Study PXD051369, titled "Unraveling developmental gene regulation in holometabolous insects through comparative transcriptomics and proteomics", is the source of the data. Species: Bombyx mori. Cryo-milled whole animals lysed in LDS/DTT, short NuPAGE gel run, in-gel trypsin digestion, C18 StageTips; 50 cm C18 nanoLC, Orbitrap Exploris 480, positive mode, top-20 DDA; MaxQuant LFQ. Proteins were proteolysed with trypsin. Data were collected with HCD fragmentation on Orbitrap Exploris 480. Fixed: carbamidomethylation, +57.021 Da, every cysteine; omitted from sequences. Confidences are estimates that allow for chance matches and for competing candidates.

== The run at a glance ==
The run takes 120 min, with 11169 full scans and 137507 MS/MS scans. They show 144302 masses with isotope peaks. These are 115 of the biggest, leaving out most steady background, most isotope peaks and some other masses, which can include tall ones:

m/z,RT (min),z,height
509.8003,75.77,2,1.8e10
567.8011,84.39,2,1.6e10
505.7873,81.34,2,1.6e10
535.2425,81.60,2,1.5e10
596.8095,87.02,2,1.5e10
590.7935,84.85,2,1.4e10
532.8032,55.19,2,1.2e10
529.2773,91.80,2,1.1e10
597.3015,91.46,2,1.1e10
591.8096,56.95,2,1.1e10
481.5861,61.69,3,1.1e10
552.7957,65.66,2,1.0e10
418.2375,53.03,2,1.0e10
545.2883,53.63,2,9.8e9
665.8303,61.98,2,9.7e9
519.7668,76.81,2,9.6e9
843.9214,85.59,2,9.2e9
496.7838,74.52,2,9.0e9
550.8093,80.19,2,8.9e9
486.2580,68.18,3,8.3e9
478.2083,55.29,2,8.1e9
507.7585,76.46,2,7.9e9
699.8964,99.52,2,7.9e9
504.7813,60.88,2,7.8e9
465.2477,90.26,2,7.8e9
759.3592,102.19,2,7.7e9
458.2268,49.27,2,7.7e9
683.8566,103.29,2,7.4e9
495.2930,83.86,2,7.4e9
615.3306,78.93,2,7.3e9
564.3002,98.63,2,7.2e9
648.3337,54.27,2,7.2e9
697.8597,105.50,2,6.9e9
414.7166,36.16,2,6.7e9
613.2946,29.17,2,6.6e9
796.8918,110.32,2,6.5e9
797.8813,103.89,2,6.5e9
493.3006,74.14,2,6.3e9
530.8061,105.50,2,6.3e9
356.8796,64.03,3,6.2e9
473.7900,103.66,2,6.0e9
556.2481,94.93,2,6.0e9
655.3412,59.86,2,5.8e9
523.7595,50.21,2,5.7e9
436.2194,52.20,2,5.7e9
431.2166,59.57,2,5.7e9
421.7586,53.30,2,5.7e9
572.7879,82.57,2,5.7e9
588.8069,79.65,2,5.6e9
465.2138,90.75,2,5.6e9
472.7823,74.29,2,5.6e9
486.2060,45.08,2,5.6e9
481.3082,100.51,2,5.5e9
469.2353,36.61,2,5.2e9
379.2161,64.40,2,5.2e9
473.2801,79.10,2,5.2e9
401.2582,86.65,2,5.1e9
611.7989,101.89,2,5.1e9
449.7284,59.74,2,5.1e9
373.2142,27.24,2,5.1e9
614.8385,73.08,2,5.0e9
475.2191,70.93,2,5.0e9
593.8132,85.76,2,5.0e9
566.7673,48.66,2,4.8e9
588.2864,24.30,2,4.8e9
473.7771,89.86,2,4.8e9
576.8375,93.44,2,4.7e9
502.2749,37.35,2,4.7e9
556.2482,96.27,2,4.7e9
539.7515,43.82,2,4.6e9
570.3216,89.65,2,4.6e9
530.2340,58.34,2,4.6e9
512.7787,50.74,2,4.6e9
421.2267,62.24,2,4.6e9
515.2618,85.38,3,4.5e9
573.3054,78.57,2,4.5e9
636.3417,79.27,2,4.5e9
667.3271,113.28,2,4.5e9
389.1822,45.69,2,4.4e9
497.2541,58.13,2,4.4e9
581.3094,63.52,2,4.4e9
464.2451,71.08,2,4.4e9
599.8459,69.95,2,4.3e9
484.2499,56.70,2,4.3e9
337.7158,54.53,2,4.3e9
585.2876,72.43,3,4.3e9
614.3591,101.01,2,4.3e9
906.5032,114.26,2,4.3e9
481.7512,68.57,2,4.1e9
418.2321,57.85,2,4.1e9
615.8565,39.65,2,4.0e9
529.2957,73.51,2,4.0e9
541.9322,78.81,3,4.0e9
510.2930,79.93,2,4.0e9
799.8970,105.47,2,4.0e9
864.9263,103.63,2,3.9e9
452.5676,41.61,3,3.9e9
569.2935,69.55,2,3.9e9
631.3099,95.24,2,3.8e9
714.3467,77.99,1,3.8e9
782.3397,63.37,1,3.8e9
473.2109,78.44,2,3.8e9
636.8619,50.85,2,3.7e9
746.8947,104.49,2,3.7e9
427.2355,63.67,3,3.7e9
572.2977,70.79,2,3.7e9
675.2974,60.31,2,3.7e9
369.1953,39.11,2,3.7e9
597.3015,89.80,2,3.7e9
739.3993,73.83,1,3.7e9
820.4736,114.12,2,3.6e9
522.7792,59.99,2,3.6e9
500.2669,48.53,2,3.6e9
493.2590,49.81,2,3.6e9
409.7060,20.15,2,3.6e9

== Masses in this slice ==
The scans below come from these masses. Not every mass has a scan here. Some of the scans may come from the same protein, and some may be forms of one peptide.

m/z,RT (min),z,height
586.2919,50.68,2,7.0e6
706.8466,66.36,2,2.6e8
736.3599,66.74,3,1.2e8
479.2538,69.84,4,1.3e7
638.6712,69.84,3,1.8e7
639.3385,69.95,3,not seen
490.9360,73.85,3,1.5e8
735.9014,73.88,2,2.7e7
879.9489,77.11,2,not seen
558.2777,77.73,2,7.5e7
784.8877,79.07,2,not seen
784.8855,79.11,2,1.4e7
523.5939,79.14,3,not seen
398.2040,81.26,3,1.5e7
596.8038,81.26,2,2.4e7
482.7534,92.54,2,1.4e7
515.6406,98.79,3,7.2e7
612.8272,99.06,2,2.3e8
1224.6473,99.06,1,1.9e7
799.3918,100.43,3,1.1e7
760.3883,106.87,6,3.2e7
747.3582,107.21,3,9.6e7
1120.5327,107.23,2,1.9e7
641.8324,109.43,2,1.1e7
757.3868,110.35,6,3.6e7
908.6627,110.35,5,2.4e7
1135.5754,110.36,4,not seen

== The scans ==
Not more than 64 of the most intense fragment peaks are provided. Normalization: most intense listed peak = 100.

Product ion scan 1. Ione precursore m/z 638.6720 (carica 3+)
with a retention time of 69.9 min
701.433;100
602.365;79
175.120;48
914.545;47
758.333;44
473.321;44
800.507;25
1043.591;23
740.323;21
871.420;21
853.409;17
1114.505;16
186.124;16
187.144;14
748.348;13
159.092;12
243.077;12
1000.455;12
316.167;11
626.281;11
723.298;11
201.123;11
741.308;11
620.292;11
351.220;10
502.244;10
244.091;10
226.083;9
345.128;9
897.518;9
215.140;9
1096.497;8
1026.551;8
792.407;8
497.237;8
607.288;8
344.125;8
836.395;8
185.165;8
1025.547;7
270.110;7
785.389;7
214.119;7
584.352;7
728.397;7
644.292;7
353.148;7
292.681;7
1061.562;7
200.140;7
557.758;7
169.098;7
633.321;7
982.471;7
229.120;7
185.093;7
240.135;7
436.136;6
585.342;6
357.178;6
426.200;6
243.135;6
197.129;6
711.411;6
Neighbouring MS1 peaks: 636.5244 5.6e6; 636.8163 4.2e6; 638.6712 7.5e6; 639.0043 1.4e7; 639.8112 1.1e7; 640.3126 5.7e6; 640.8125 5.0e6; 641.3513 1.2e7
Putative peptide: EGEKAENIENVVEGLKR [secure, 99%]
From: Achaete scute target 1 (A0A8R2ATZ6)
Marked peaks: 175.120 = y1+ +R, 473.321 = y4+ +GLK, 602.365 = y5+ +E, 701.433 = y6+ +V, 351.220 = y6++, 800.507 = y7+ +V, 914.545 = y8+ +N, 1043.591 = y9+ +E, 644.292 = b6+, 758.333 = b7+ +N, 871.420 = b8+ +I, 1000.455 = b9+ +E, 1114.505 = b10+ +N, 557.758 = b10++, 607.288 = b11++ +V, 200.140 = y3-NH3++, 584.352 = y5-H2O+, 585.342 = y5-NH3+, 292.681 = y5-H2O++, 897.518 = y8-NH3+, 426.200 = b4-H2O+, 497.237 = b5-H2O+, 626.281 = b6-H2O+, 740.323 = b7-H2O+, 741.308 = b7-NH3+, 853.409 = b8-H2O+, 1096.497 = b10-H2O+, 186.124 = internal NV-CO, 201.123 = internal VE-CO, 214.119 = internal NV, 215.140 = internal IE-CO, 226.083 = internal EN-H2O, 229.120 = internal VE, 243.135 = internal IE, 244.091 = internal EN, 357.178 = internal ENI

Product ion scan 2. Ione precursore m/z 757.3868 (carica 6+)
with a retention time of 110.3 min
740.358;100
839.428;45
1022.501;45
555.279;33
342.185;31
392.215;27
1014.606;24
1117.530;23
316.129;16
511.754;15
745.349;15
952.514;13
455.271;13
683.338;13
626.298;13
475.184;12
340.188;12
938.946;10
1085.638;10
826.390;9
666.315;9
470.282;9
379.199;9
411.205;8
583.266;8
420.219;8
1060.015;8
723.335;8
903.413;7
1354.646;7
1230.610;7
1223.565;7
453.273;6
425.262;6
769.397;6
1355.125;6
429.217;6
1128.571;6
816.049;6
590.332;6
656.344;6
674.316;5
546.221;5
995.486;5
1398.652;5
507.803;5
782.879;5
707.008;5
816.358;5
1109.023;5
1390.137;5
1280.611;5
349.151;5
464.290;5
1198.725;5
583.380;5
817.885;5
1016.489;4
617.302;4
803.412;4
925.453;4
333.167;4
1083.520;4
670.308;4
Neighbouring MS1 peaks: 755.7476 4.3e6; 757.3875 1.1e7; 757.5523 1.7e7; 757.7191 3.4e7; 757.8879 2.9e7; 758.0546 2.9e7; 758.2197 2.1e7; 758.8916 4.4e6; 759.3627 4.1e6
Putative peptide: LLPLELHYQFHDFHSPQLEDPDFDAKPMILLVGQYSTGK [uncertain, 60%]; or another sequence or form [uncertain, 40%]
From: Achaete scute target 1 (A0A8R2ATZ6), if the peptide is right
Marked peaks: 392.215 = y4+, 555.279 = y5+ +Y, 683.338 = y6+ +Q, 740.358 = y7+ +G, 839.428 = y8+ +V, 420.219 = y8++, 952.514 = y9+ +L, 1230.610 = b20++, 666.315 = y6-NH3+, 333.167 = y6-H2O++, 723.335 = y7-NH3+, 340.188 = internal PLE, 342.185 = internal PMI, 349.151 = internal GQY, 453.273 = internal LPLE, 455.271 = internal PMIL, 470.282 = internal KPMI, 475.184 = internal DPDF, 546.221 = internal PDFDA, 590.332 = internal PLELH, 674.316 = internal PDFDAK

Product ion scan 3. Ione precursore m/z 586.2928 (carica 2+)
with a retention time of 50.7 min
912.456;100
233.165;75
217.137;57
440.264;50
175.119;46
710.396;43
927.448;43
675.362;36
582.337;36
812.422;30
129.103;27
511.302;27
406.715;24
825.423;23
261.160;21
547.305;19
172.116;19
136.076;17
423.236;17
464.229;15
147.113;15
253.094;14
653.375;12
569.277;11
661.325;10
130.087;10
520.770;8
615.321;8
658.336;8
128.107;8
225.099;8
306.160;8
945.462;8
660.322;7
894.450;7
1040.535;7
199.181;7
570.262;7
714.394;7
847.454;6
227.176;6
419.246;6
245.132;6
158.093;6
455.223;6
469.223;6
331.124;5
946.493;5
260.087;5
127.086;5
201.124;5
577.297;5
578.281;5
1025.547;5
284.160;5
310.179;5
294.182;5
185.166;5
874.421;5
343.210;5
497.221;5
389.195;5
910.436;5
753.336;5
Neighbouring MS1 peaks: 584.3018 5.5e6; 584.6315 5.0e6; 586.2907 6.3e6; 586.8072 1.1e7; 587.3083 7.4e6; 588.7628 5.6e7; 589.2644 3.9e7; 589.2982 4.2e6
Putative peptide: MIDHQQLMR [secure, 99%]
From: Achaete scute target 1 (A0A8R2ATZ6)
Marked peaks: 175.119 = y1+ +R, 306.160 = y2+ +M, 419.246 = y3+ +L, 547.305 = y4+ +Q, 675.362 = y5+ +Q, 812.422 = y6+ +H, 406.715 = y6++, 927.448 = y7+ +D, 464.229 = y7++, 1040.535 = y8+ +I, 520.770 = y8++, 245.132 = b2+ +MI, 497.221 = b4+ +DH, 753.336 = b6+ +QQ, 158.093 = y1-NH3+, 658.336 = y5-NH3+, 455.223 = y7-H2O++, 217.137 = a2+, 469.223 = a4+

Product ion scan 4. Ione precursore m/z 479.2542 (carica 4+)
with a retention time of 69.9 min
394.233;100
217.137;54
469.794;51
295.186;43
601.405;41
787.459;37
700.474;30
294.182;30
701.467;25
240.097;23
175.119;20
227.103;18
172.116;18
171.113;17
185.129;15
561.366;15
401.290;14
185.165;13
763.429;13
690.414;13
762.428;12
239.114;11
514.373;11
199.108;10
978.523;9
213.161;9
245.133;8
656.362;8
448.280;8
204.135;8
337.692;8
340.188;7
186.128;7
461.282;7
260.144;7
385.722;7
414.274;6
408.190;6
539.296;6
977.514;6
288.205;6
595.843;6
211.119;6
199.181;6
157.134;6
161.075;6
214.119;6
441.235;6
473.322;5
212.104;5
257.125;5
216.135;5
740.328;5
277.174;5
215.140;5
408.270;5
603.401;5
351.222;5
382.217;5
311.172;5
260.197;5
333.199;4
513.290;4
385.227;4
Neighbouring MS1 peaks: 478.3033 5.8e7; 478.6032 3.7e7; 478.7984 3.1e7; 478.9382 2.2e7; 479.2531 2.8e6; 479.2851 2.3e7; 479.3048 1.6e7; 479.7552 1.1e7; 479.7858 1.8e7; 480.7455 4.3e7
Same neutral mass as scan 1, at another charge and at about the same time. Recurring here: scan 1's y1+, y4+ and y6++.
Putative peptide: EGEKAENIENVVEGLKR [uncertain, 60%]; or another sequence or form [uncertain, 40%]
From: Achaete scute target 1 (A0A8R2ATZ6), if the peptide is right
Marked peaks: 175.119 = y1+ +R, 473.322 = y4+ +GLK, 351.222 = y6++ +VE, 513.290 = y9-H2O++, 740.328 = b7-H2O+

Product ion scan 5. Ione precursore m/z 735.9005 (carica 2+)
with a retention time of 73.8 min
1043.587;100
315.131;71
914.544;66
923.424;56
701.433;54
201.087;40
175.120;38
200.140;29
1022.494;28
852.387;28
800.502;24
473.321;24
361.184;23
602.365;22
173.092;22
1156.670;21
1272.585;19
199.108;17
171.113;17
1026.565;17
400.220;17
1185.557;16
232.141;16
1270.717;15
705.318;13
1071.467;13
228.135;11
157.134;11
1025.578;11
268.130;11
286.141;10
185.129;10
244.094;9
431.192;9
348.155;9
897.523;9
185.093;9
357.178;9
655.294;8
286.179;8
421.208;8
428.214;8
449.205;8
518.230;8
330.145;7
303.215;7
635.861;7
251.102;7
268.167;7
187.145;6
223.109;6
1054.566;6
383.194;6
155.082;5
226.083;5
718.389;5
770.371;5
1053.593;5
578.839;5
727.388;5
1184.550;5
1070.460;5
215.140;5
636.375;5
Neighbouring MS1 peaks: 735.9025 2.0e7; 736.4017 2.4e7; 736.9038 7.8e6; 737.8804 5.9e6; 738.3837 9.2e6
Compared with scan 1, this peptide measures about 443.21 Da lighter. The peaks in common include scan 1's y1+, y4+, y5+, y6+, y7+, y8+ and y9+. Moved by the same mass: that scan's b6+ to 201.087 (b2+ here), b7+ to 315.131 (b3+ here), b8+ to 428.214 (b4+ here).
Putative peptide: AENIENVVEGLKR [secure, 99%]
From: Achaete scute target 1 (A0A8R2ATZ6)
Marked peaks: 175.120 = y1+ +R, 303.215 = y2+ +K, 473.321 = y4+ +GL, 602.365 = y5+ +E, 701.433 = y6+ +V, 800.502 = y7+ +V, 914.544 = y8+ +N, 1043.587 = y9+ +E, 1156.670 = y10+ +I, 578.839 = y10++, 1270.717 = y11+ +N, 635.861 = y11++, 201.087 = b2+ +AE, 315.131 = b3+ +N, 428.214 = b4+ +I, 770.371 = b7+ +ENV, 897.523 = y8-NH3+, 1025.578 = y9-H2O+, 1026.565 = y9-NH3+, 173.092 = a2+, 400.220 = a4+, 727.388 = parent-NH3++, 171.113 = internal GL, 200.140 = internal NI-CO, 226.083 = internal EN-H2O, 228.135 = internal NI, 244.094 = internal EN, 268.130 = internal VEG-H2O, 286.141 = internal VEG, 357.178 = internal ENI

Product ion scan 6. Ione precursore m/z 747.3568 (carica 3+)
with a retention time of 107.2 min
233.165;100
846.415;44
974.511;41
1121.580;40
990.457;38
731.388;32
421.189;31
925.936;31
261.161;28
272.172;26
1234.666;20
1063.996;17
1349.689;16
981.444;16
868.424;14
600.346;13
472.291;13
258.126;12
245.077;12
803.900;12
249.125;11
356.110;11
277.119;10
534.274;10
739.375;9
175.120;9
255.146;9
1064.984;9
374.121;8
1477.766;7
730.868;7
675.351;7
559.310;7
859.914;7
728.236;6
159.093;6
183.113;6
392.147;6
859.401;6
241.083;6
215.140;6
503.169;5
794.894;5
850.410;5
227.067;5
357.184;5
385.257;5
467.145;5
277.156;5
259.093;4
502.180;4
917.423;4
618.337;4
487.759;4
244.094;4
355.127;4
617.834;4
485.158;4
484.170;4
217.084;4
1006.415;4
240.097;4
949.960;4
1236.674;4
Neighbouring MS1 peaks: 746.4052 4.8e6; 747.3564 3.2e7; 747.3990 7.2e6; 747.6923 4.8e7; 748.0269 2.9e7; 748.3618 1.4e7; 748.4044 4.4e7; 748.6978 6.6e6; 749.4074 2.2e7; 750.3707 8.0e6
Putative peptide: LFEDEEQDLFKDMQSLPR [secure, 99%]
From: Achaete scute target 1 (A0A8R2ATZ6)
Marked peaks: 175.120 = y1+ +R, 272.172 = y2+ +P, 385.257 = y3+ +L, 472.291 = y4+ +S, 600.346 = y5+ +Q, 731.388 = y6+ +M, 846.415 = y7+ +D, 974.511 = y8+ +K, 487.759 = y8++, 1121.580 = y9+ +F, 1234.666 = y10+ +L, 617.834 = y10++, 1349.689 = y11+ +D, 675.351 = y11++, 739.375 = y12++ +Q, 803.900 = y13++ +E, 868.424 = y14++ +E, 925.936 = y15++ +D, 990.457 = y16++ +E, 1063.996 = y17++ +F, 261.161 = b2+ +LF, 255.146 = y2-NH3+, 730.868 = y12-NH3++, 794.894 = y13-H2O++, 859.914 = y14-NH3++, 917.423 = y15-NH3++, 981.444 = y16-H2O++, 233.165 = a2+, 217.084 = internal ED-CO, 227.067 = internal ED-H2O, 241.083 = internal EE-H2O, 244.094 = internal QD, 245.077 = internal ED, 249.125 = internal FE-CO, 259.093 = internal EE, 277.119 = internal FE, 356.110 = internal EDE-H2O, 374.121 = internal EDE, 392.147 = internal FED, 502.180 = internal DEEQ, 618.337 = y10++ isotope

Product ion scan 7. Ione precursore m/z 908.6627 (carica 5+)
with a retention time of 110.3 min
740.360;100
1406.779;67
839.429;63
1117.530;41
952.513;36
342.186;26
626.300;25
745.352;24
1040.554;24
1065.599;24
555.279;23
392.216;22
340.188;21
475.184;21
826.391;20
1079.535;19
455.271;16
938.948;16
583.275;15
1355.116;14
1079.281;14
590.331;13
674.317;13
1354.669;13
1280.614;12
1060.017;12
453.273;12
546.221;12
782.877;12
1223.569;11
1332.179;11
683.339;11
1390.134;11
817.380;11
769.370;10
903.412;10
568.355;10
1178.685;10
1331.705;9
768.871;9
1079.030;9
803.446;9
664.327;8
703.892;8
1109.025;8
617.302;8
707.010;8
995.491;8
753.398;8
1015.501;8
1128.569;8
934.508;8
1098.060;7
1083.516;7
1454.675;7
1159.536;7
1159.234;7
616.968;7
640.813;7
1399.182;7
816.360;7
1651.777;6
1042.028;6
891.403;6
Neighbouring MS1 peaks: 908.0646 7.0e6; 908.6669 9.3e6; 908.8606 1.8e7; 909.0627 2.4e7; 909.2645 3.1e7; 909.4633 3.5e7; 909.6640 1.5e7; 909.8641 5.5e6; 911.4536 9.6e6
Putative peptide: LLPLELHYQFHDFHSPQLEDPDFDAKPMILLVGQYSTGK [probable, 90%]
From: Achaete scute target 1 (A0A8R2ATZ6)
Marked peaks: 392.216 = y4+, 555.279 = y5+ +Y, 683.339 = y6+ +Q, 740.360 = y7+ +G, 839.429 = y8+ +V, 952.513 = y9+ +L, 1065.599 = y10+ +L, 1178.685 = y11+ +I, 1406.779 = y13+ +PM, 703.892 = y13++, 934.508 = y17++, 1040.554 = y19++ +PD, 1098.060 = y20++ +D, 340.188 = internal PLE, 342.186 = internal PMI, 453.273 = internal LPLE, 455.271 = internal PMIL, 475.184 = internal DPDF, 546.221 = internal PDFDA, 568.355 = internal PMILL, 583.275 = internal PQLED, 590.331 = internal PLELH, 674.317 = internal PDFDAK, 753.398 = internal PLELHY

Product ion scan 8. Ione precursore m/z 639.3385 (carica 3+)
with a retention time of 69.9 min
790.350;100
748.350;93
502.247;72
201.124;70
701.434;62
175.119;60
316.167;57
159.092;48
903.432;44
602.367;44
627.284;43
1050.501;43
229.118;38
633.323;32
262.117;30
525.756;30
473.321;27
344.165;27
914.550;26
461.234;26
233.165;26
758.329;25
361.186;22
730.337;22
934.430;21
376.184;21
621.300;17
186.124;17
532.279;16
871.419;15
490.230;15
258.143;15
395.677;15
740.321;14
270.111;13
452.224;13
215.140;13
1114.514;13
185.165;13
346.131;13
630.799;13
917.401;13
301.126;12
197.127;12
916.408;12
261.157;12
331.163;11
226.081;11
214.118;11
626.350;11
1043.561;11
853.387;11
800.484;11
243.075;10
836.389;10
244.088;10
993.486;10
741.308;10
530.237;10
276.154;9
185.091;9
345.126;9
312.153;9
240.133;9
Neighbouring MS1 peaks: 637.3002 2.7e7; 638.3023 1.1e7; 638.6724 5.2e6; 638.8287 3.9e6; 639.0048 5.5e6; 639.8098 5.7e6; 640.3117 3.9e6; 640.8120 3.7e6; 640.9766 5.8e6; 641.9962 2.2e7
Putative peptide: EGEKAENIENVVEGLKR at M+2 [secure, 99%]
From: Achaete scute target 1 (A0A8R2ATZ6)
Marked peaks: 175.119 = y1+ +R, 473.321 = y4+ +GLK, 602.367 = y5+ +E, 701.434 = y6+ +V, 800.484 = y7+ +V, 914.550 = y8+ +N, 758.329 = b7+, 871.419 = b8+ +I, 1114.514 = b10+ +EN, 740.321 = b7-H2O+, 741.308 = b7-NH3+, 730.337 = a7+

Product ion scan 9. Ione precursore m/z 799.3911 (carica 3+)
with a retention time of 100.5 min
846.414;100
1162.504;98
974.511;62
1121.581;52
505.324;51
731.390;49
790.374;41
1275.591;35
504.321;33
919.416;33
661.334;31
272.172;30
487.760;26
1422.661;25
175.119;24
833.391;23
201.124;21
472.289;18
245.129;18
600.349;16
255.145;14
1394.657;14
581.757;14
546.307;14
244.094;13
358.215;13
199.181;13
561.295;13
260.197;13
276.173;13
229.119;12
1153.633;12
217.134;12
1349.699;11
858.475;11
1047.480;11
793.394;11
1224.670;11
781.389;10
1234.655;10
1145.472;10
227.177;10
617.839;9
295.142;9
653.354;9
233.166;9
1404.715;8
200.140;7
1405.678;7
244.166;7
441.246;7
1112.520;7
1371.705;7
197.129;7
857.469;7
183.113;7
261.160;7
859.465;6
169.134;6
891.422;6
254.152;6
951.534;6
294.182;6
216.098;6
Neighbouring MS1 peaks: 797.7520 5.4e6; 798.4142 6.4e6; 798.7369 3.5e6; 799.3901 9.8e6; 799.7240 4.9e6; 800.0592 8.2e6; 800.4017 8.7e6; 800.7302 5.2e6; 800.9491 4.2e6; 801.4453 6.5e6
Relative to scan 6, this peptide measures about 156.10 Da heavier. The peaks in common include that scan's y6+, y7+, y8+, y8++, y9+, y10+, y10++ and y11+.
Putative peptide: RLFEDEEQDLFKDMQSLPR [secure, 99%]
From: Achaete scute target 1 (A0A8R2ATZ6)
Marked peaks: 175.119 = y1+ +R, 272.172 = y2+ +P, 472.289 = y4+ +SL, 600.349 = y5+ +Q, 731.390 = y6+ +M, 846.414 = y7+ +D, 974.511 = y8+ +K, 487.760 = y8++, 1121.581 = y9+ +F, 561.295 = y9++, 1234.655 = y10+ +L, 617.839 = y10++, 1349.699 = y11+ +D, 546.307 = b4+, 661.334 = b5+ +D, 790.374 = b6+ +E, 919.416 = b7+ +E, 1047.480 = b8+ +Q, 1162.504 = b9+ +D, 581.757 = b9++, 1275.591 = b10+ +L, 1422.661 = b11+ +F, 833.391 = b13++ +KD, 255.145 = y2-NH3+, 1145.472 = b9-NH3+, 891.422 = a7+, 1394.657 = a11+, 793.394 = parent-H2O+++, 183.113 = internal SL-H2O, 201.124 = internal SL, 216.098 = internal QS, 229.119 = internal DL, 233.166 = internal LF-CO, 244.094 = internal QD, 261.160 = internal LF, 276.173 = internal FK

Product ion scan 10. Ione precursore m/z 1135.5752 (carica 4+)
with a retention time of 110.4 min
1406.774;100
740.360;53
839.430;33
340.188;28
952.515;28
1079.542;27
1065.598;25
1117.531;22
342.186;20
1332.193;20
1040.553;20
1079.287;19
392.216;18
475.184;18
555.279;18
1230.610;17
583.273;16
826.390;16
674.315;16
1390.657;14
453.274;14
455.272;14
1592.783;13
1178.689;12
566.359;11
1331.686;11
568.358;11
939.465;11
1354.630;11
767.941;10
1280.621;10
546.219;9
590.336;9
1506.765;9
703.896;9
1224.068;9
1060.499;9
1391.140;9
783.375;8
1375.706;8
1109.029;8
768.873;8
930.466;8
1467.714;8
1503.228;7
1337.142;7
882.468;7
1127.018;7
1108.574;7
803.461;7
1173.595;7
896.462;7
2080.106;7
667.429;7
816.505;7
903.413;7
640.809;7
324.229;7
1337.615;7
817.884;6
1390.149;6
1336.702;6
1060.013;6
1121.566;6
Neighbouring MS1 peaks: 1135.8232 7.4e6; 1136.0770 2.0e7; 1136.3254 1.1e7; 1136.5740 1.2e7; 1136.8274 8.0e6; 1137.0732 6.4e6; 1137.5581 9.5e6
The same neutral mass as scan 7, in a different charge state and at about the same time. The peaks in common include that scan's y7+, y8+, y9+, y10+, y11+, y13+, y13++ and y19++.
Putative peptide: LLPLELHYQFHDFHSPQLEDPDFDAKPMILLVGQYSTGK [probable, 90%]
From: Achaete scute target 1 (A0A8R2ATZ6)
Marked peaks: 392.216 = y4+, 555.279 = y5+ +Y, 740.360 = y7+ +GQ, 839.430 = y8+ +V, 952.515 = y9+ +L, 1065.598 = y10+ +L, 1178.689 = y11+ +I, 1406.774 = y13+ +PM, 703.896 = y13++, 767.941 = y14++ +K, 803.461 = y15++ +A, 2080.106 = y19+, 1040.553 = y19++, 1331.686 = y24++, 324.229 = b3+ +LLP, 566.359 = b5+ +LE, 816.505 = b7+ +LH, 1506.765 = b12+, 939.465 = b15++ +FHS, 1108.574 = b18++ +PQL, 1230.610 = b20++ +ED, 1467.714 = b24++, 1503.228 = b25++ +A, 930.466 = b15-H2O++, 340.188 = internal PLE, 342.186 = internal PMI, 453.274 = internal LPLE, 455.272 = internal PMIL, 475.184 = internal DPDF, 546.219 = internal PDFDA, 568.358 = internal PMILL, 583.273 = internal PQLED, 590.336 = internal PLELH, 667.429 = internal PMILLV, 674.315 = internal PDFDAK, 1332.193 = y24++ isotope

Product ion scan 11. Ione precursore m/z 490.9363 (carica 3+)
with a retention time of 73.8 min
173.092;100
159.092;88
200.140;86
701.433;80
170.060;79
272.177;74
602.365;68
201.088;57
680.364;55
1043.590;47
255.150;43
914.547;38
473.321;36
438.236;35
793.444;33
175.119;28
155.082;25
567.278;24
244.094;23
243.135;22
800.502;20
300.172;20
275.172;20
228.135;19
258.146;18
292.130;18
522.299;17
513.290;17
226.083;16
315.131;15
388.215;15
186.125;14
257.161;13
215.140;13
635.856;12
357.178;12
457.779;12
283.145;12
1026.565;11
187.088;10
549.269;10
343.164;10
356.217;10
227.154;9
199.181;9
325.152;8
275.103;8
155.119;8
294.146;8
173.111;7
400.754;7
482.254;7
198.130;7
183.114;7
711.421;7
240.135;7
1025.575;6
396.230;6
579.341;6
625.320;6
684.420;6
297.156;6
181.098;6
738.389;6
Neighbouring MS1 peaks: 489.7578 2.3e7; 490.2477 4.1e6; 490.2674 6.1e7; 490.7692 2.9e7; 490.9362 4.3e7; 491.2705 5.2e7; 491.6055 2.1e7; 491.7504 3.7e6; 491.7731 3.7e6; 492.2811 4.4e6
The same neutral mass as scan 5, in a different charge state and at about the same time. Recurring here: scan 5's y1+, y4+, y5+, y6+, y7+, y8+, y9+ and y11++.
Putative peptide: AENIENVVEGLKR [secure, 99%]
From: Achaete scute target 1 (A0A8R2ATZ6)
Marked peaks: 175.119 = y1+ +R, 473.321 = y4+ +GLK, 602.365 = y5+ +E, 701.433 = y6+ +V, 800.502 = y7+ +V, 400.754 = y7++, 914.547 = y8+ +N, 457.779 = y8++, 1043.590 = y9+ +E, 522.299 = y9++, 635.856 = y11++ +NI, 201.088 = b2+ +AE, 315.131 = b3+ +N, 200.140 = y3-NH3++, 1025.575 = y9-H2O+, 1026.565 = y9-NH3+, 513.290 = y9-H2O++, 173.092 = a2+, 215.140 = internal IE-CO, 226.083 = internal EN-H2O, 228.135 = internal NI, 243.135 = internal IE, 244.094 = internal EN, 325.152 = internal ENV-H2O, 343.164 = internal ENV, 357.178 = internal ENI

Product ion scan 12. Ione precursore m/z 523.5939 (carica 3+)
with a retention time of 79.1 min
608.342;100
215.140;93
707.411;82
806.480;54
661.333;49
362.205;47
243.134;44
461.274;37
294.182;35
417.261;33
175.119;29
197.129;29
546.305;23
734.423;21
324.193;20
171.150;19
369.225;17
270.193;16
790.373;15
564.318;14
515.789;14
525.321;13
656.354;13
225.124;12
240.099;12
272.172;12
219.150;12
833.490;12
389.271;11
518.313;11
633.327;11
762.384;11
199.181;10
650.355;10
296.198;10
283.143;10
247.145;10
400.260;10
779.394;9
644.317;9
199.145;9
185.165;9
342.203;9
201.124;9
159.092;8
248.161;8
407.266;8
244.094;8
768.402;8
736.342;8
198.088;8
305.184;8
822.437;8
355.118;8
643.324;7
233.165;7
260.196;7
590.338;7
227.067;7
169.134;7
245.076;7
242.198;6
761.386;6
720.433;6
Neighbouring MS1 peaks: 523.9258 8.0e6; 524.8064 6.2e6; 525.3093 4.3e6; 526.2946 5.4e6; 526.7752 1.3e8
Relative to scan 9, this peptide measures about 827.39 Da lighter. Recurring here: scan 9's b4+, b5+ and b6+. Moved by the same mass: scan 9's y9+ to 294.182 (y2+ here), y10+ to 407.266 (y3+ here).
Putative peptide: RLFEDEEQDLFK [secure, 99%]
From: Achaete scute target 1 (A0A8R2ATZ6)
Marked peaks: 294.182 = y2+ +FK, 407.266 = y3+ +L, 650.355 = y5+ +QD, 779.394 = y6+ +E, 270.193 = b2+ +RL, 417.261 = b3+ +F, 546.305 = b4+ +E, 661.333 = b5+ +D, 790.373 = b6+ +E, 633.327 = y5-NH3+, 761.386 = y6-H2O+, 643.324 = b5-H2O+, 242.198 = a2+, 389.271 = a3+, 518.313 = a4+, 762.384 = a6+

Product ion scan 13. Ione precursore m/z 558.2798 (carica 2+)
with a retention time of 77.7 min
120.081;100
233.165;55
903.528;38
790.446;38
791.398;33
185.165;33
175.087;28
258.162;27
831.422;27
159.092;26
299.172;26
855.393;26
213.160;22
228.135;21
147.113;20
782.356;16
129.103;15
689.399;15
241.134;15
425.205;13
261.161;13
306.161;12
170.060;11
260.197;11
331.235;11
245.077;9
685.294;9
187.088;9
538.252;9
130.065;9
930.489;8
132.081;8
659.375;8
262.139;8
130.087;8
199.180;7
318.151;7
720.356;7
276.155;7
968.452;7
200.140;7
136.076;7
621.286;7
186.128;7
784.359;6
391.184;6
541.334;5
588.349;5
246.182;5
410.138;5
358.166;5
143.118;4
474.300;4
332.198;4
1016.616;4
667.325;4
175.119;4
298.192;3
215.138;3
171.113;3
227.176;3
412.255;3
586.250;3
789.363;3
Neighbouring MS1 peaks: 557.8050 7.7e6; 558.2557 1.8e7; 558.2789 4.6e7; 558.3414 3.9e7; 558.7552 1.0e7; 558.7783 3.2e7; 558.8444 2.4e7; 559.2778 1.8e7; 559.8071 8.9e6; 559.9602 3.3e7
Putative peptide: FIAVM[Oxidation]FDEK [probable, 90%]
From: Achaete scute target 1 (A0A8R2ATZ6)
Marked peaks: 147.113 = y1+ +K, 276.155 = y2+ +E, 391.184 = y3+ +D, 538.252 = y4+ +F, 685.294 = y5+ +M[Oxidation], 784.359 = y6+ +V, 855.393 = y7+ +A, 261.161 = b2+ +FI, 332.198 = b3+ +A, 129.103 = y1-H2O+, 130.087 = y1-NH3+, 621.286 = y5-CH4SO+, 720.356 = y6-CH4SO+, 791.398 = y7-CH4SO+, 233.165 = a2+, 318.151 = internal AVM[Oxidation], 410.138 = internal M[Oxidation]FD, 120.081 = imm F

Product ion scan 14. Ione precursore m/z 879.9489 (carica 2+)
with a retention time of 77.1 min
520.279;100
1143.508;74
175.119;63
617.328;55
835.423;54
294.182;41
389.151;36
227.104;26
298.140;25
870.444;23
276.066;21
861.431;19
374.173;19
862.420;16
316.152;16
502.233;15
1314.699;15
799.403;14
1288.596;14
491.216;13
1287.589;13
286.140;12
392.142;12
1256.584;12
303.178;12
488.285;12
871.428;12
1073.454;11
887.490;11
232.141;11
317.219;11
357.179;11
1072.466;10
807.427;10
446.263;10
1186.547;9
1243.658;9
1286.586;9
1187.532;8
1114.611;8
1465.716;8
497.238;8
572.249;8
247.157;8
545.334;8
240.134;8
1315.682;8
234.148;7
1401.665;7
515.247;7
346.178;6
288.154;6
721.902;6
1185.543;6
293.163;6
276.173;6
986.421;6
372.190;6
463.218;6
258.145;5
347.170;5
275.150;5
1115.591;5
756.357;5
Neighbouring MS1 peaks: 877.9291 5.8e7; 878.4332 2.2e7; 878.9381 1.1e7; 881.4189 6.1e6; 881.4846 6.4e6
Putative peptide: EGEKAENIENVVEGLK at M+1 [probable, 90%]
From: Achaete scute target 1 (A0A8R2ATZ6)
Marked peaks: 317.219 = y3+ +GLK, 446.263 = y4+ +E, 545.334 = y5+ +V, 887.490 = y8+ +ENV, 1114.611 = y10+ +NI, 1243.658 = y11+ +E, 1314.699 = y12+ +A, 721.902 = y13++ +K, 515.247 = b5+, 871.428 = b8+ +ENI, 497.238 = b5-H2O+, 870.444 = parent-H2O++

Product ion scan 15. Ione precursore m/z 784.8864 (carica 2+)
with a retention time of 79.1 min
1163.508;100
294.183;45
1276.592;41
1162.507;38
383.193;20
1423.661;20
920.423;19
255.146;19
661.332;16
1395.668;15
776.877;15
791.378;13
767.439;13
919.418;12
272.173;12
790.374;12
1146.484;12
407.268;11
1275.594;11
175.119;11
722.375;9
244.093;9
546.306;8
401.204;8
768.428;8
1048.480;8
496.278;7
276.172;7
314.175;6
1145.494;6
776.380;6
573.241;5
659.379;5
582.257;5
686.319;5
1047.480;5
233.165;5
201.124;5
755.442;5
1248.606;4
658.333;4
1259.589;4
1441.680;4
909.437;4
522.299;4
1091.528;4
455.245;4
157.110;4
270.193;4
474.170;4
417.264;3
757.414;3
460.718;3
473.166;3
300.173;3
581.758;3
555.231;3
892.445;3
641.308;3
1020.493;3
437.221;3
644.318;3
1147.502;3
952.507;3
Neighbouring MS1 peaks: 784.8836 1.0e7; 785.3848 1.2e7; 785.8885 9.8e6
Same neutral mass as scan 12, in a different charge state and at about the same time. The peaks in common include that scan's b2+, b3+, b4+, b5+, b6+, y2+ and y3+.
Putative peptide: RLFEDEEQDLFK [secure, 99%]
From: Achaete scute target 1 (A0A8R2ATZ6)
Marked peaks: 294.183 = y2+ +FK, 407.268 = y3+ +L, 522.299 = y4+ +D, 270.193 = b2+ +RL, 417.264 = b3+ +F, 546.306 = b4+ +E, 661.332 = b5+ +D, 790.374 = b6+ +E, 919.418 = b7+ +E, 1047.480 = b8+ +Q, 1162.507 = b9+ +D, 581.758 = b9++, 1275.594 = b10+ +L, 276.172 = y2-H2O+, 1145.494 = b9-NH3+, 573.241 = b9-NH3++, 776.380 = parent-NH3++

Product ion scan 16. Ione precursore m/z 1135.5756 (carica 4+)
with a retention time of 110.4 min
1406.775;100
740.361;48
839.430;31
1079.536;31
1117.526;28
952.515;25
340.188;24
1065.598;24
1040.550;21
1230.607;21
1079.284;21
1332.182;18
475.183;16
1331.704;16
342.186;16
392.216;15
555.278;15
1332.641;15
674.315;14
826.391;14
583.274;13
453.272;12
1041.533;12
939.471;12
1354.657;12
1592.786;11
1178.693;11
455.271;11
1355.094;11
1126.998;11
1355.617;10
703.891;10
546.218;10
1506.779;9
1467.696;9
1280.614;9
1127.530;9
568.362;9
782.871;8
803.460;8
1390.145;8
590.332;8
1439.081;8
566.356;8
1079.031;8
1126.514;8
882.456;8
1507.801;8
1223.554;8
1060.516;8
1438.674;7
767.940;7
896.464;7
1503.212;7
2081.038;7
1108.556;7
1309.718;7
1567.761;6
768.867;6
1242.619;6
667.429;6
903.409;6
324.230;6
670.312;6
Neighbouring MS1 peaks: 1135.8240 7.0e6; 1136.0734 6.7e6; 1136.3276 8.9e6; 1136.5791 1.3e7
The same precursor as scan 10 and at about the same time. Recurring here: that scan's y9+, y10+, y11+, y13+, y13++, y14++, y15++ and y19++.
Putative peptide: LLPLELHYQFHDFHSPQLEDPDFDAKPMILLVGQYSTGK [probable, 90%]
From: Achaete scute target 1 (A0A8R2ATZ6)
Marked peaks: 392.216 = y4+, 555.278 = y5+ +Y, 740.361 = y7+ +GQ, 839.430 = y8+ +V, 952.515 = y9+ +L, 1065.598 = y10+ +L, 1178.693 = y11+ +I, 1309.718 = y12+ +M, 1406.775 = y13+ +P, 703.891 = y13++, 767.940 = y14++ +K, 803.460 = y15++ +A, 1040.550 = y19++, 1079.031 = y37++++, 324.230 = b3+ +LLP, 566.356 = b5+ +LE, 1506.779 = b12+, 939.471 = b15++ +FHS, 1230.607 = b20++, 1467.696 = b24++, 1503.212 = b25++ +A, 340.188 = internal PLE, 342.186 = internal PMI, 453.272 = internal LPLE, 455.271 = internal PMIL, 475.183 = internal DPDF, 546.218 = internal PDFDA, 583.274 = internal PQLED, 590.332 = internal PLELH, 674.315 = internal PDFDAK, 1079.284 = y37++++ isotope, 1079.536 = y37++++ 2nd isotope

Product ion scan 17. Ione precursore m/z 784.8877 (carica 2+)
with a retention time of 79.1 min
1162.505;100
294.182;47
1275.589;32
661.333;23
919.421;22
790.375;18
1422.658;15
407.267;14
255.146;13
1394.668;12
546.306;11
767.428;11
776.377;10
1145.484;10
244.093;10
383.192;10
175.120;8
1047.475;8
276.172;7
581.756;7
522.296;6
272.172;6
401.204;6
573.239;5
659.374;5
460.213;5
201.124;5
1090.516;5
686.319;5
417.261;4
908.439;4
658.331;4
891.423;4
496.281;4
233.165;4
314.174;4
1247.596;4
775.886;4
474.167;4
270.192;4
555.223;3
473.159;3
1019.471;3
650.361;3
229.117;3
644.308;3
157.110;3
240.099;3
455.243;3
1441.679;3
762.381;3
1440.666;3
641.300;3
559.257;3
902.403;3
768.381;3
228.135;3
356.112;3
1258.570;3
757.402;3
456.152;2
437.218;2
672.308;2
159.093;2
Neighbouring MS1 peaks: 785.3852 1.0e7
Same neutral mass as scan 12, at another charge and at about the same time. Shared peaks include that scan's b2+, b3+, b4+, b5+, b6+, y2+ and y3+.
Putative peptide: RLFEDEEQDLFK [secure, 99%]
From: Achaete scute target 1 (A0A8R2ATZ6)
Marked peaks: 294.182 = y2+ +FK, 407.267 = y3+ +L, 522.296 = y4+ +D, 908.439 = y7+ +EEQ, 270.192 = b2+ +RL, 417.261 = b3+ +F, 546.306 = b4+ +E, 661.333 = b5+ +D, 790.375 = b6+ +E, 919.421 = b7+ +E, 460.213 = b7++, 1047.475 = b8+ +Q, 1162.505 = b9+ +D, 581.756 = b9++, 1275.589 = b10+ +L, 1422.658 = b11+ +F, 276.172 = y2-H2O+, 644.308 = b5-NH3+, 1145.484 = b9-NH3+, 573.239 = b9-NH3++, 1258.570 = b10-NH3+, 762.381 = a6+, 891.423 = a7+, 1247.596 = a10+, 1394.668 = a11+, 775.886 = parent-H2O++, 776.377 = parent-NH3++, 201.124 = internal DL-CO, 229.117 = internal DL, 244.093 = internal QD

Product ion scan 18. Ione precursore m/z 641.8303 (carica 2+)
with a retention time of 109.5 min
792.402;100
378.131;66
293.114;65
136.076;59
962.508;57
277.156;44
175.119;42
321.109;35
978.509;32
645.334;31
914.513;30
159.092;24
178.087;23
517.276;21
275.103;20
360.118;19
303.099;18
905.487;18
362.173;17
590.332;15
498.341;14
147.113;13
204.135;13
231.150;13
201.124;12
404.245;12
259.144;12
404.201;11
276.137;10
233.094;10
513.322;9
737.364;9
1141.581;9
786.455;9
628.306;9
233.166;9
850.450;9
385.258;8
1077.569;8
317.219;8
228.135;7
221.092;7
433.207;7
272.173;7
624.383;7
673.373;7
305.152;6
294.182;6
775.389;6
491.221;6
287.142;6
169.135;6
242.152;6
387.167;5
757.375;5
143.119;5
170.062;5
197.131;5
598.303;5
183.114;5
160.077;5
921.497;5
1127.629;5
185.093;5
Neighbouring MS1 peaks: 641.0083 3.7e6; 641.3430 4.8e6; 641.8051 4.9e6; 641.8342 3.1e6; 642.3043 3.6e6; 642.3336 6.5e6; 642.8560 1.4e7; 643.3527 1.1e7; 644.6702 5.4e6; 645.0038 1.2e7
Putative peptide: [Acetyl]-VYGALM[Oxidation]WSLGK [probable, 90%]
From: Achaete scute target 1 (A0A8R2ATZ6)
Marked peaks: 147.113 = y1+ +K, 204.135 = y2+ +G, 317.219 = y3+ +L, 404.245 = y4+ +S, 590.332 = y5+ +W, 737.364 = y6+ +M[Oxidation], 850.450 = y7+ +L, 921.497 = y8+ +A, 978.509 = y9+ +G, 1141.581 = y10+ +Y, 305.152 = b2+ +[Acetyl]-VY, 362.173 = b3+ +G, 433.207 = b4+ +A, 673.373 = y6-CH4SO+, 786.455 = y7-CH4SO+, 914.513 = y9-CH4SO+, 1077.569 = y10-CH4SO+, 287.142 = b2-H2O+, 277.156 = a2+, 242.152 = internal GAL, 136.076 = imm Y, 159.092 = imm W

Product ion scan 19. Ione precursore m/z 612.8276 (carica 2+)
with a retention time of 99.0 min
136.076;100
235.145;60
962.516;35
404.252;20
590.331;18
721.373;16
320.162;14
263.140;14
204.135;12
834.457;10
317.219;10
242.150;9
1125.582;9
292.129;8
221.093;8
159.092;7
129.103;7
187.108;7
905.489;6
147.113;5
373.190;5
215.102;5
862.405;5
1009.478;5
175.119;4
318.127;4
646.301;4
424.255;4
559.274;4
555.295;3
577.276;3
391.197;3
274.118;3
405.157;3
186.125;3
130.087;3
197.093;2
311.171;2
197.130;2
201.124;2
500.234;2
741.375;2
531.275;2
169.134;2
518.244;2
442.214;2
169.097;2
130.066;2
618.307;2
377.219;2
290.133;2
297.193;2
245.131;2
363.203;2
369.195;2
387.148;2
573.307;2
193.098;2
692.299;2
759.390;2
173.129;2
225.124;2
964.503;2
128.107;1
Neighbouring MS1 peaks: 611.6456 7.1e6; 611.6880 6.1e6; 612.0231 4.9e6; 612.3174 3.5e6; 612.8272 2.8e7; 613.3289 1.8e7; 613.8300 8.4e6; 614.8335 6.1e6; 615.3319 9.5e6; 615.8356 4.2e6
Against scan 18, this peptide measures about 58.01 Da lighter. The peaks in common include scan 18's y1+, y2+, y3+, y4+ and y5+.
Putative peptide: VYGALMWSLGK [secure, 99%]
From: Achaete scute target 1 (A0A8R2ATZ6)
Marked peaks: 147.113 = y1+ +K, 204.135 = y2+ +G, 317.219 = y3+ +L, 404.252 = y4+ +S, 590.331 = y5+ +W, 721.373 = y6+ +M, 834.457 = y7+ +L, 905.489 = y8+ +A, 962.516 = y9+ +G, 1125.582 = y10+ +Y, 263.140 = b2+ +VY, 320.162 = b3+ +G, 391.197 = b4+ +A, 129.103 = y1-H2O+, 130.087 = y1-NH3+, 186.125 = y2-H2O+, 187.108 = y2-NH3+, 573.307 = y5-NH3+, 245.131 = b2-H2O+, 373.190 = b4-H2O+, 235.145 = a2+, 363.203 = a4+, 173.129 = internal SL-CO, 193.098 = internal YG-CO, 201.124 = internal SL, 221.093 = internal YG, 242.150 = internal GAL, 274.118 = internal WS, 290.133 = internal MW-CO, 292.129 = internal YGA, 318.127 = internal MW, 387.148 = internal MWS-H2O, 405.157 = internal MWS, 518.244 = internal LMWS, 136.076 = imm Y, 159.092 = imm W

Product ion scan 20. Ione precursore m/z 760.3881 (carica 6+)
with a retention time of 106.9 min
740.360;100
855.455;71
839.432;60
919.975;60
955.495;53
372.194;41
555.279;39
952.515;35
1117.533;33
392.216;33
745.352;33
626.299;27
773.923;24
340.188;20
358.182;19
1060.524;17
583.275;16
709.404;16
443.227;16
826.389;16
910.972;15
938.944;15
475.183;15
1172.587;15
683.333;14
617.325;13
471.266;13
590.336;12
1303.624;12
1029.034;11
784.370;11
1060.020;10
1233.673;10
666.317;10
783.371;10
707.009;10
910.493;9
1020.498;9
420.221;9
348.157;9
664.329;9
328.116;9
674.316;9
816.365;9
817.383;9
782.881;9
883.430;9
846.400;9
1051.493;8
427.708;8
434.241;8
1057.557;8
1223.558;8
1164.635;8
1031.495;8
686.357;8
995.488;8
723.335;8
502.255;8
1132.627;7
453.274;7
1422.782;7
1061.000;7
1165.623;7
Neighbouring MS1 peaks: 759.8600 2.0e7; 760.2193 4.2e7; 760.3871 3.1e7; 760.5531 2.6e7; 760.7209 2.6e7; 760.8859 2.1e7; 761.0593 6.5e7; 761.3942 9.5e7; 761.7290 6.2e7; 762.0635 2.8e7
Putative peptide: LLPLELHYQFHDFHSPQLEDPDFDAKPM[Oxidation]ILLVGQYSTGK at M+2 [uncertain, 50%]; or another sequence or form [uncertain, 50%]
From: Achaete scute target 1 (A0A8R2ATZ6), if the peptide is right
Marked peaks: 392.216 = y4+, 555.279 = y5+ +Y, 683.333 = y6+ +Q, 740.360 = y7+ +G, 839.432 = y8+ +V, 420.221 = y8++, 952.515 = y9+ +L, 1422.782 = y13+, 666.317 = y6-NH3+, 723.335 = y7-NH3+, 328.116 = internal DPD, 340.188 = internal PLE, 358.182 = internal PM[Oxidation]I, 453.274 = internal LPLE, 471.266 = internal PM[Oxidation]IL, 475.183 = internal DPDF, 583.275 = internal PQLED, 590.336 = internal PLELH, 674.316 = internal PDFDAK

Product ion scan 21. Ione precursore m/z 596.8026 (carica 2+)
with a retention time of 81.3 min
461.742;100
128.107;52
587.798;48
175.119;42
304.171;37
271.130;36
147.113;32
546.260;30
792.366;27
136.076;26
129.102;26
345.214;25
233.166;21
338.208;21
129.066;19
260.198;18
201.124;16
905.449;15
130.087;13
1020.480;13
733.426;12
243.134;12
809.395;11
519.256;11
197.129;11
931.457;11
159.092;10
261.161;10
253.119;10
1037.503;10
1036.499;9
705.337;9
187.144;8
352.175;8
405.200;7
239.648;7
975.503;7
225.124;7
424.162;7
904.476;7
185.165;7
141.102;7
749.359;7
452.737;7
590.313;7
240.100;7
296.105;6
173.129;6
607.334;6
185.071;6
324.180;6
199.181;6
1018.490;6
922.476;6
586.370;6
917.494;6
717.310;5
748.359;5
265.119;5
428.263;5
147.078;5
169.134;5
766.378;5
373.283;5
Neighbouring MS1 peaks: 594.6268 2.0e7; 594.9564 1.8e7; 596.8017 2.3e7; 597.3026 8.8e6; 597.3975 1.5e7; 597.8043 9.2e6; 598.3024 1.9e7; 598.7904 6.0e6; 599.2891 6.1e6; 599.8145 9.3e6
Putative peptide: [Acetyl]-LDISDEFRR [probable, 85%]; or another sequence or form [outside chance, 15%]
From: Achaete scute target 1 (A0A8R2ATZ6)
Marked peaks: 175.119 = y1+ +R, 607.334 = y4+ +EFR, 304.171 = y4++, 809.395 = y6+ +SD, 405.200 = y6++, 922.476 = y7+ +I, 461.742 = y7++, 1037.503 = y8+ +D, 519.256 = y8++, 271.130 = b2+ +[Acetyl]-LD, 1018.490 = b8+, 705.337 = y5-NH3+, 792.366 = y6-NH3+, 905.449 = y7-NH3+, 452.737 = y7-H2O++, 1020.480 = y8-NH3+, 253.119 = b2-H2O+, 128.107 = a1+, 243.134 = a2+, 587.798 = parent-H2O++, 173.129 = internal IS-CO, 201.124 = internal IS

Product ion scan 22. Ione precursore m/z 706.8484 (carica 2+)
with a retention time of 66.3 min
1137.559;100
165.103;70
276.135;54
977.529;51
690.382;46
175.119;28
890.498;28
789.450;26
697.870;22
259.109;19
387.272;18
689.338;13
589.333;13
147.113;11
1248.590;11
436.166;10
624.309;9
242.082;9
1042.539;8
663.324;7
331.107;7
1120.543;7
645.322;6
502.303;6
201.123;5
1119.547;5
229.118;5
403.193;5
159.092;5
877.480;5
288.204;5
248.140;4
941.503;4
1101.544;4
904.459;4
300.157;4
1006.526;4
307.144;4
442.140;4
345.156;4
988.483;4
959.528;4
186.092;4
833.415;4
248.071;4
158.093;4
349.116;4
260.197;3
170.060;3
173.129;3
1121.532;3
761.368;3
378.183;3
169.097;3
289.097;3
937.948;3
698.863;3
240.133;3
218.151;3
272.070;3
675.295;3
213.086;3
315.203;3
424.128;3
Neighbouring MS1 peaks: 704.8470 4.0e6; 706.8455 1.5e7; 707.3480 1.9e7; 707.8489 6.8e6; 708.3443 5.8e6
Putative peptide: FQCSTVTSDVLR [secure, 99%]
From: Achaete scute target 1 (A0A8R2ATZ6)
Marked peaks: 175.119 = y1+ +R, 288.204 = y2+ +L, 387.272 = y3+ +V, 502.303 = y4+ +D, 589.333 = y5+ +S, 690.382 = y6+ +T, 789.450 = y7+ +V, 890.498 = y8+ +T, 977.529 = y9+ +S, 1137.559 = y10+ +C, 276.135 = b2+ +FQ, 436.166 = b3+ +C, 158.093 = y1-NH3+, 1119.547 = y10-H2O+, 1120.543 = y10-NH3+, 1248.590 = y11-NH3+, 624.309 = y11-H2O++, 259.109 = b2-NH3+, 248.140 = a2+, 173.129 = internal TV-CO, 201.123 = internal TV, 248.071 = internal CS, 289.097 = internal QC, 331.107 = internal CST-H2O, 349.116 = internal CST

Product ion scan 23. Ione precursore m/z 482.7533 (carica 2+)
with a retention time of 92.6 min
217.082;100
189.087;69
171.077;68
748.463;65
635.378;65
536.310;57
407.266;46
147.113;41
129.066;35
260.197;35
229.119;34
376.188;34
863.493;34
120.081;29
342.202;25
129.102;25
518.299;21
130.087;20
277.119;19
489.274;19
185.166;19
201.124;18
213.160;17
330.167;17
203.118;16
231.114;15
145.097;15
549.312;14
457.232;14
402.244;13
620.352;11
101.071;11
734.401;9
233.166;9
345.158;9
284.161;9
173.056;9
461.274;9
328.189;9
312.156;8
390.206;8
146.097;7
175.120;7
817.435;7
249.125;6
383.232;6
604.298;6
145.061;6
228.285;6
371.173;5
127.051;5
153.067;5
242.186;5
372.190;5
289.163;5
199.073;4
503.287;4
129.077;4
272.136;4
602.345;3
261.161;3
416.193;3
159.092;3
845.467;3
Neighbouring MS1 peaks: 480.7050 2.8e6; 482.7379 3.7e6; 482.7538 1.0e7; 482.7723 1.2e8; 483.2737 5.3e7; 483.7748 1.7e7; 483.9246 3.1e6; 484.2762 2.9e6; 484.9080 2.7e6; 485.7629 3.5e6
Putative peptide: no reliable match

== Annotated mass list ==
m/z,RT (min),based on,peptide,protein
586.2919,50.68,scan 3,MIDHQQLMR,Achaete scute target 1 (A0A8R2ATZ6)
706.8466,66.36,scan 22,FQCSTVTSDVLR,Achaete scute target 1 (A0A8R2ATZ6)
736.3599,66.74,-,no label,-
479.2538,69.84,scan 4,EGEKAENIENVVEGLKR (uncertain),"Achaete scute target 1 (A0A8R2ATZ6), if the peptide is right"
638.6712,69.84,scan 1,EGEKAENIENVVEGLKR,Achaete scute target 1 (A0A8R2ATZ6)
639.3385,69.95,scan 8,EGEKAENIENVVEGLKR at M+2,Achaete scute target 1 (A0A8R2ATZ6)
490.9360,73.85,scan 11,AENIENVVEGLKR,Achaete scute target 1 (A0A8R2ATZ6)
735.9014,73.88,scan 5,AENIENVVEGLKR,Achaete scute target 1 (A0A8R2ATZ6)
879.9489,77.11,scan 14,EGEKAENIENVVEGLK at M+1,Achaete scute target 1 (A0A8R2ATZ6)
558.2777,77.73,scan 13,FIAVM[Oxidation]FDEK,Achaete scute target 1 (A0A8R2ATZ6)
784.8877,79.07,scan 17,RLFEDEEQDLFK,Achaete scute target 1 (A0A8R2ATZ6)
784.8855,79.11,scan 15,RLFEDEEQDLFK,Achaete scute target 1 (A0A8R2ATZ6)
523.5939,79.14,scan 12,RLFEDEEQDLFK,Achaete scute target 1 (A0A8R2ATZ6)
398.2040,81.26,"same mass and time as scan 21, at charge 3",[Acetyl]-LDISDEFRR,Achaete scute target 1 (A0A8R2ATZ6)
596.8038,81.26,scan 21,[Acetyl]-LDISDEFRR,Achaete scute target 1 (A0A8R2ATZ6)
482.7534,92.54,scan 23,no label,-
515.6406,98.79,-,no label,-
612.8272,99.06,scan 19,VYGALMWSLGK,Achaete scute target 1 (A0A8R2ATZ6)
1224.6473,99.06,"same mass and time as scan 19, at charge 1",VYGALMWSLGK,Achaete scute target 1 (A0A8R2ATZ6)
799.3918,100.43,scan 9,RLFEDEEQDLFKDMQSLPR,Achaete scute target 1 (A0A8R2ATZ6)
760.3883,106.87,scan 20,LLPLELHYQFHDFHSPQLEDPDFDAKPM[Oxidation]ILLVGQYSTGK at M+2 (uncertain),"Achaete scute target 1 (A0A8R2ATZ6), if the peptide is right"
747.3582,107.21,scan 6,LFEDEEQDLFKDMQSLPR,Achaete scute target 1 (A0A8R2ATZ6)
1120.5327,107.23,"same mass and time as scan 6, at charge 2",LFEDEEQDLFKDMQSLPR,Achaete scute target 1 (A0A8R2ATZ6)
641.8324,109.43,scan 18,[Acetyl]-VYGALM[Oxidation]WSLGK,Achaete scute target 1 (A0A8R2ATZ6)
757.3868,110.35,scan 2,LLPLELHYQFHDFHSPQLEDPDFDAKPMILLVGQYSTGK (uncertain),"Achaete scute target 1 (A0A8R2ATZ6), if the peptide is right"
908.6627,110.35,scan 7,LLPLELHYQFHDFHSPQLEDPDFDAKPMILLVGQYSTGK,Achaete scute target 1 (A0A8R2ATZ6)
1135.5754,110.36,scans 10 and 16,LLPLELHYQFHDFHSPQLEDPDFDAKPMILLVGQYSTGK,Achaete scute target 1 (A0A8R2ATZ6)

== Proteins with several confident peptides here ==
- Scans 1, 3, 5, 6, 7, 8, 9, 10, 11, 12, 13, 14, 15, 16, 17, 18, 19, 21 and 22: 12 peptides of Achaete scute target 1 (A0A8R2ATZ6). These scans cover residues 8-24, 30-68, 94-102, 133-144, 191-199, 220-239 and 266-284 of its 532 residues. Scans 2, 4 and 20 may belong here too.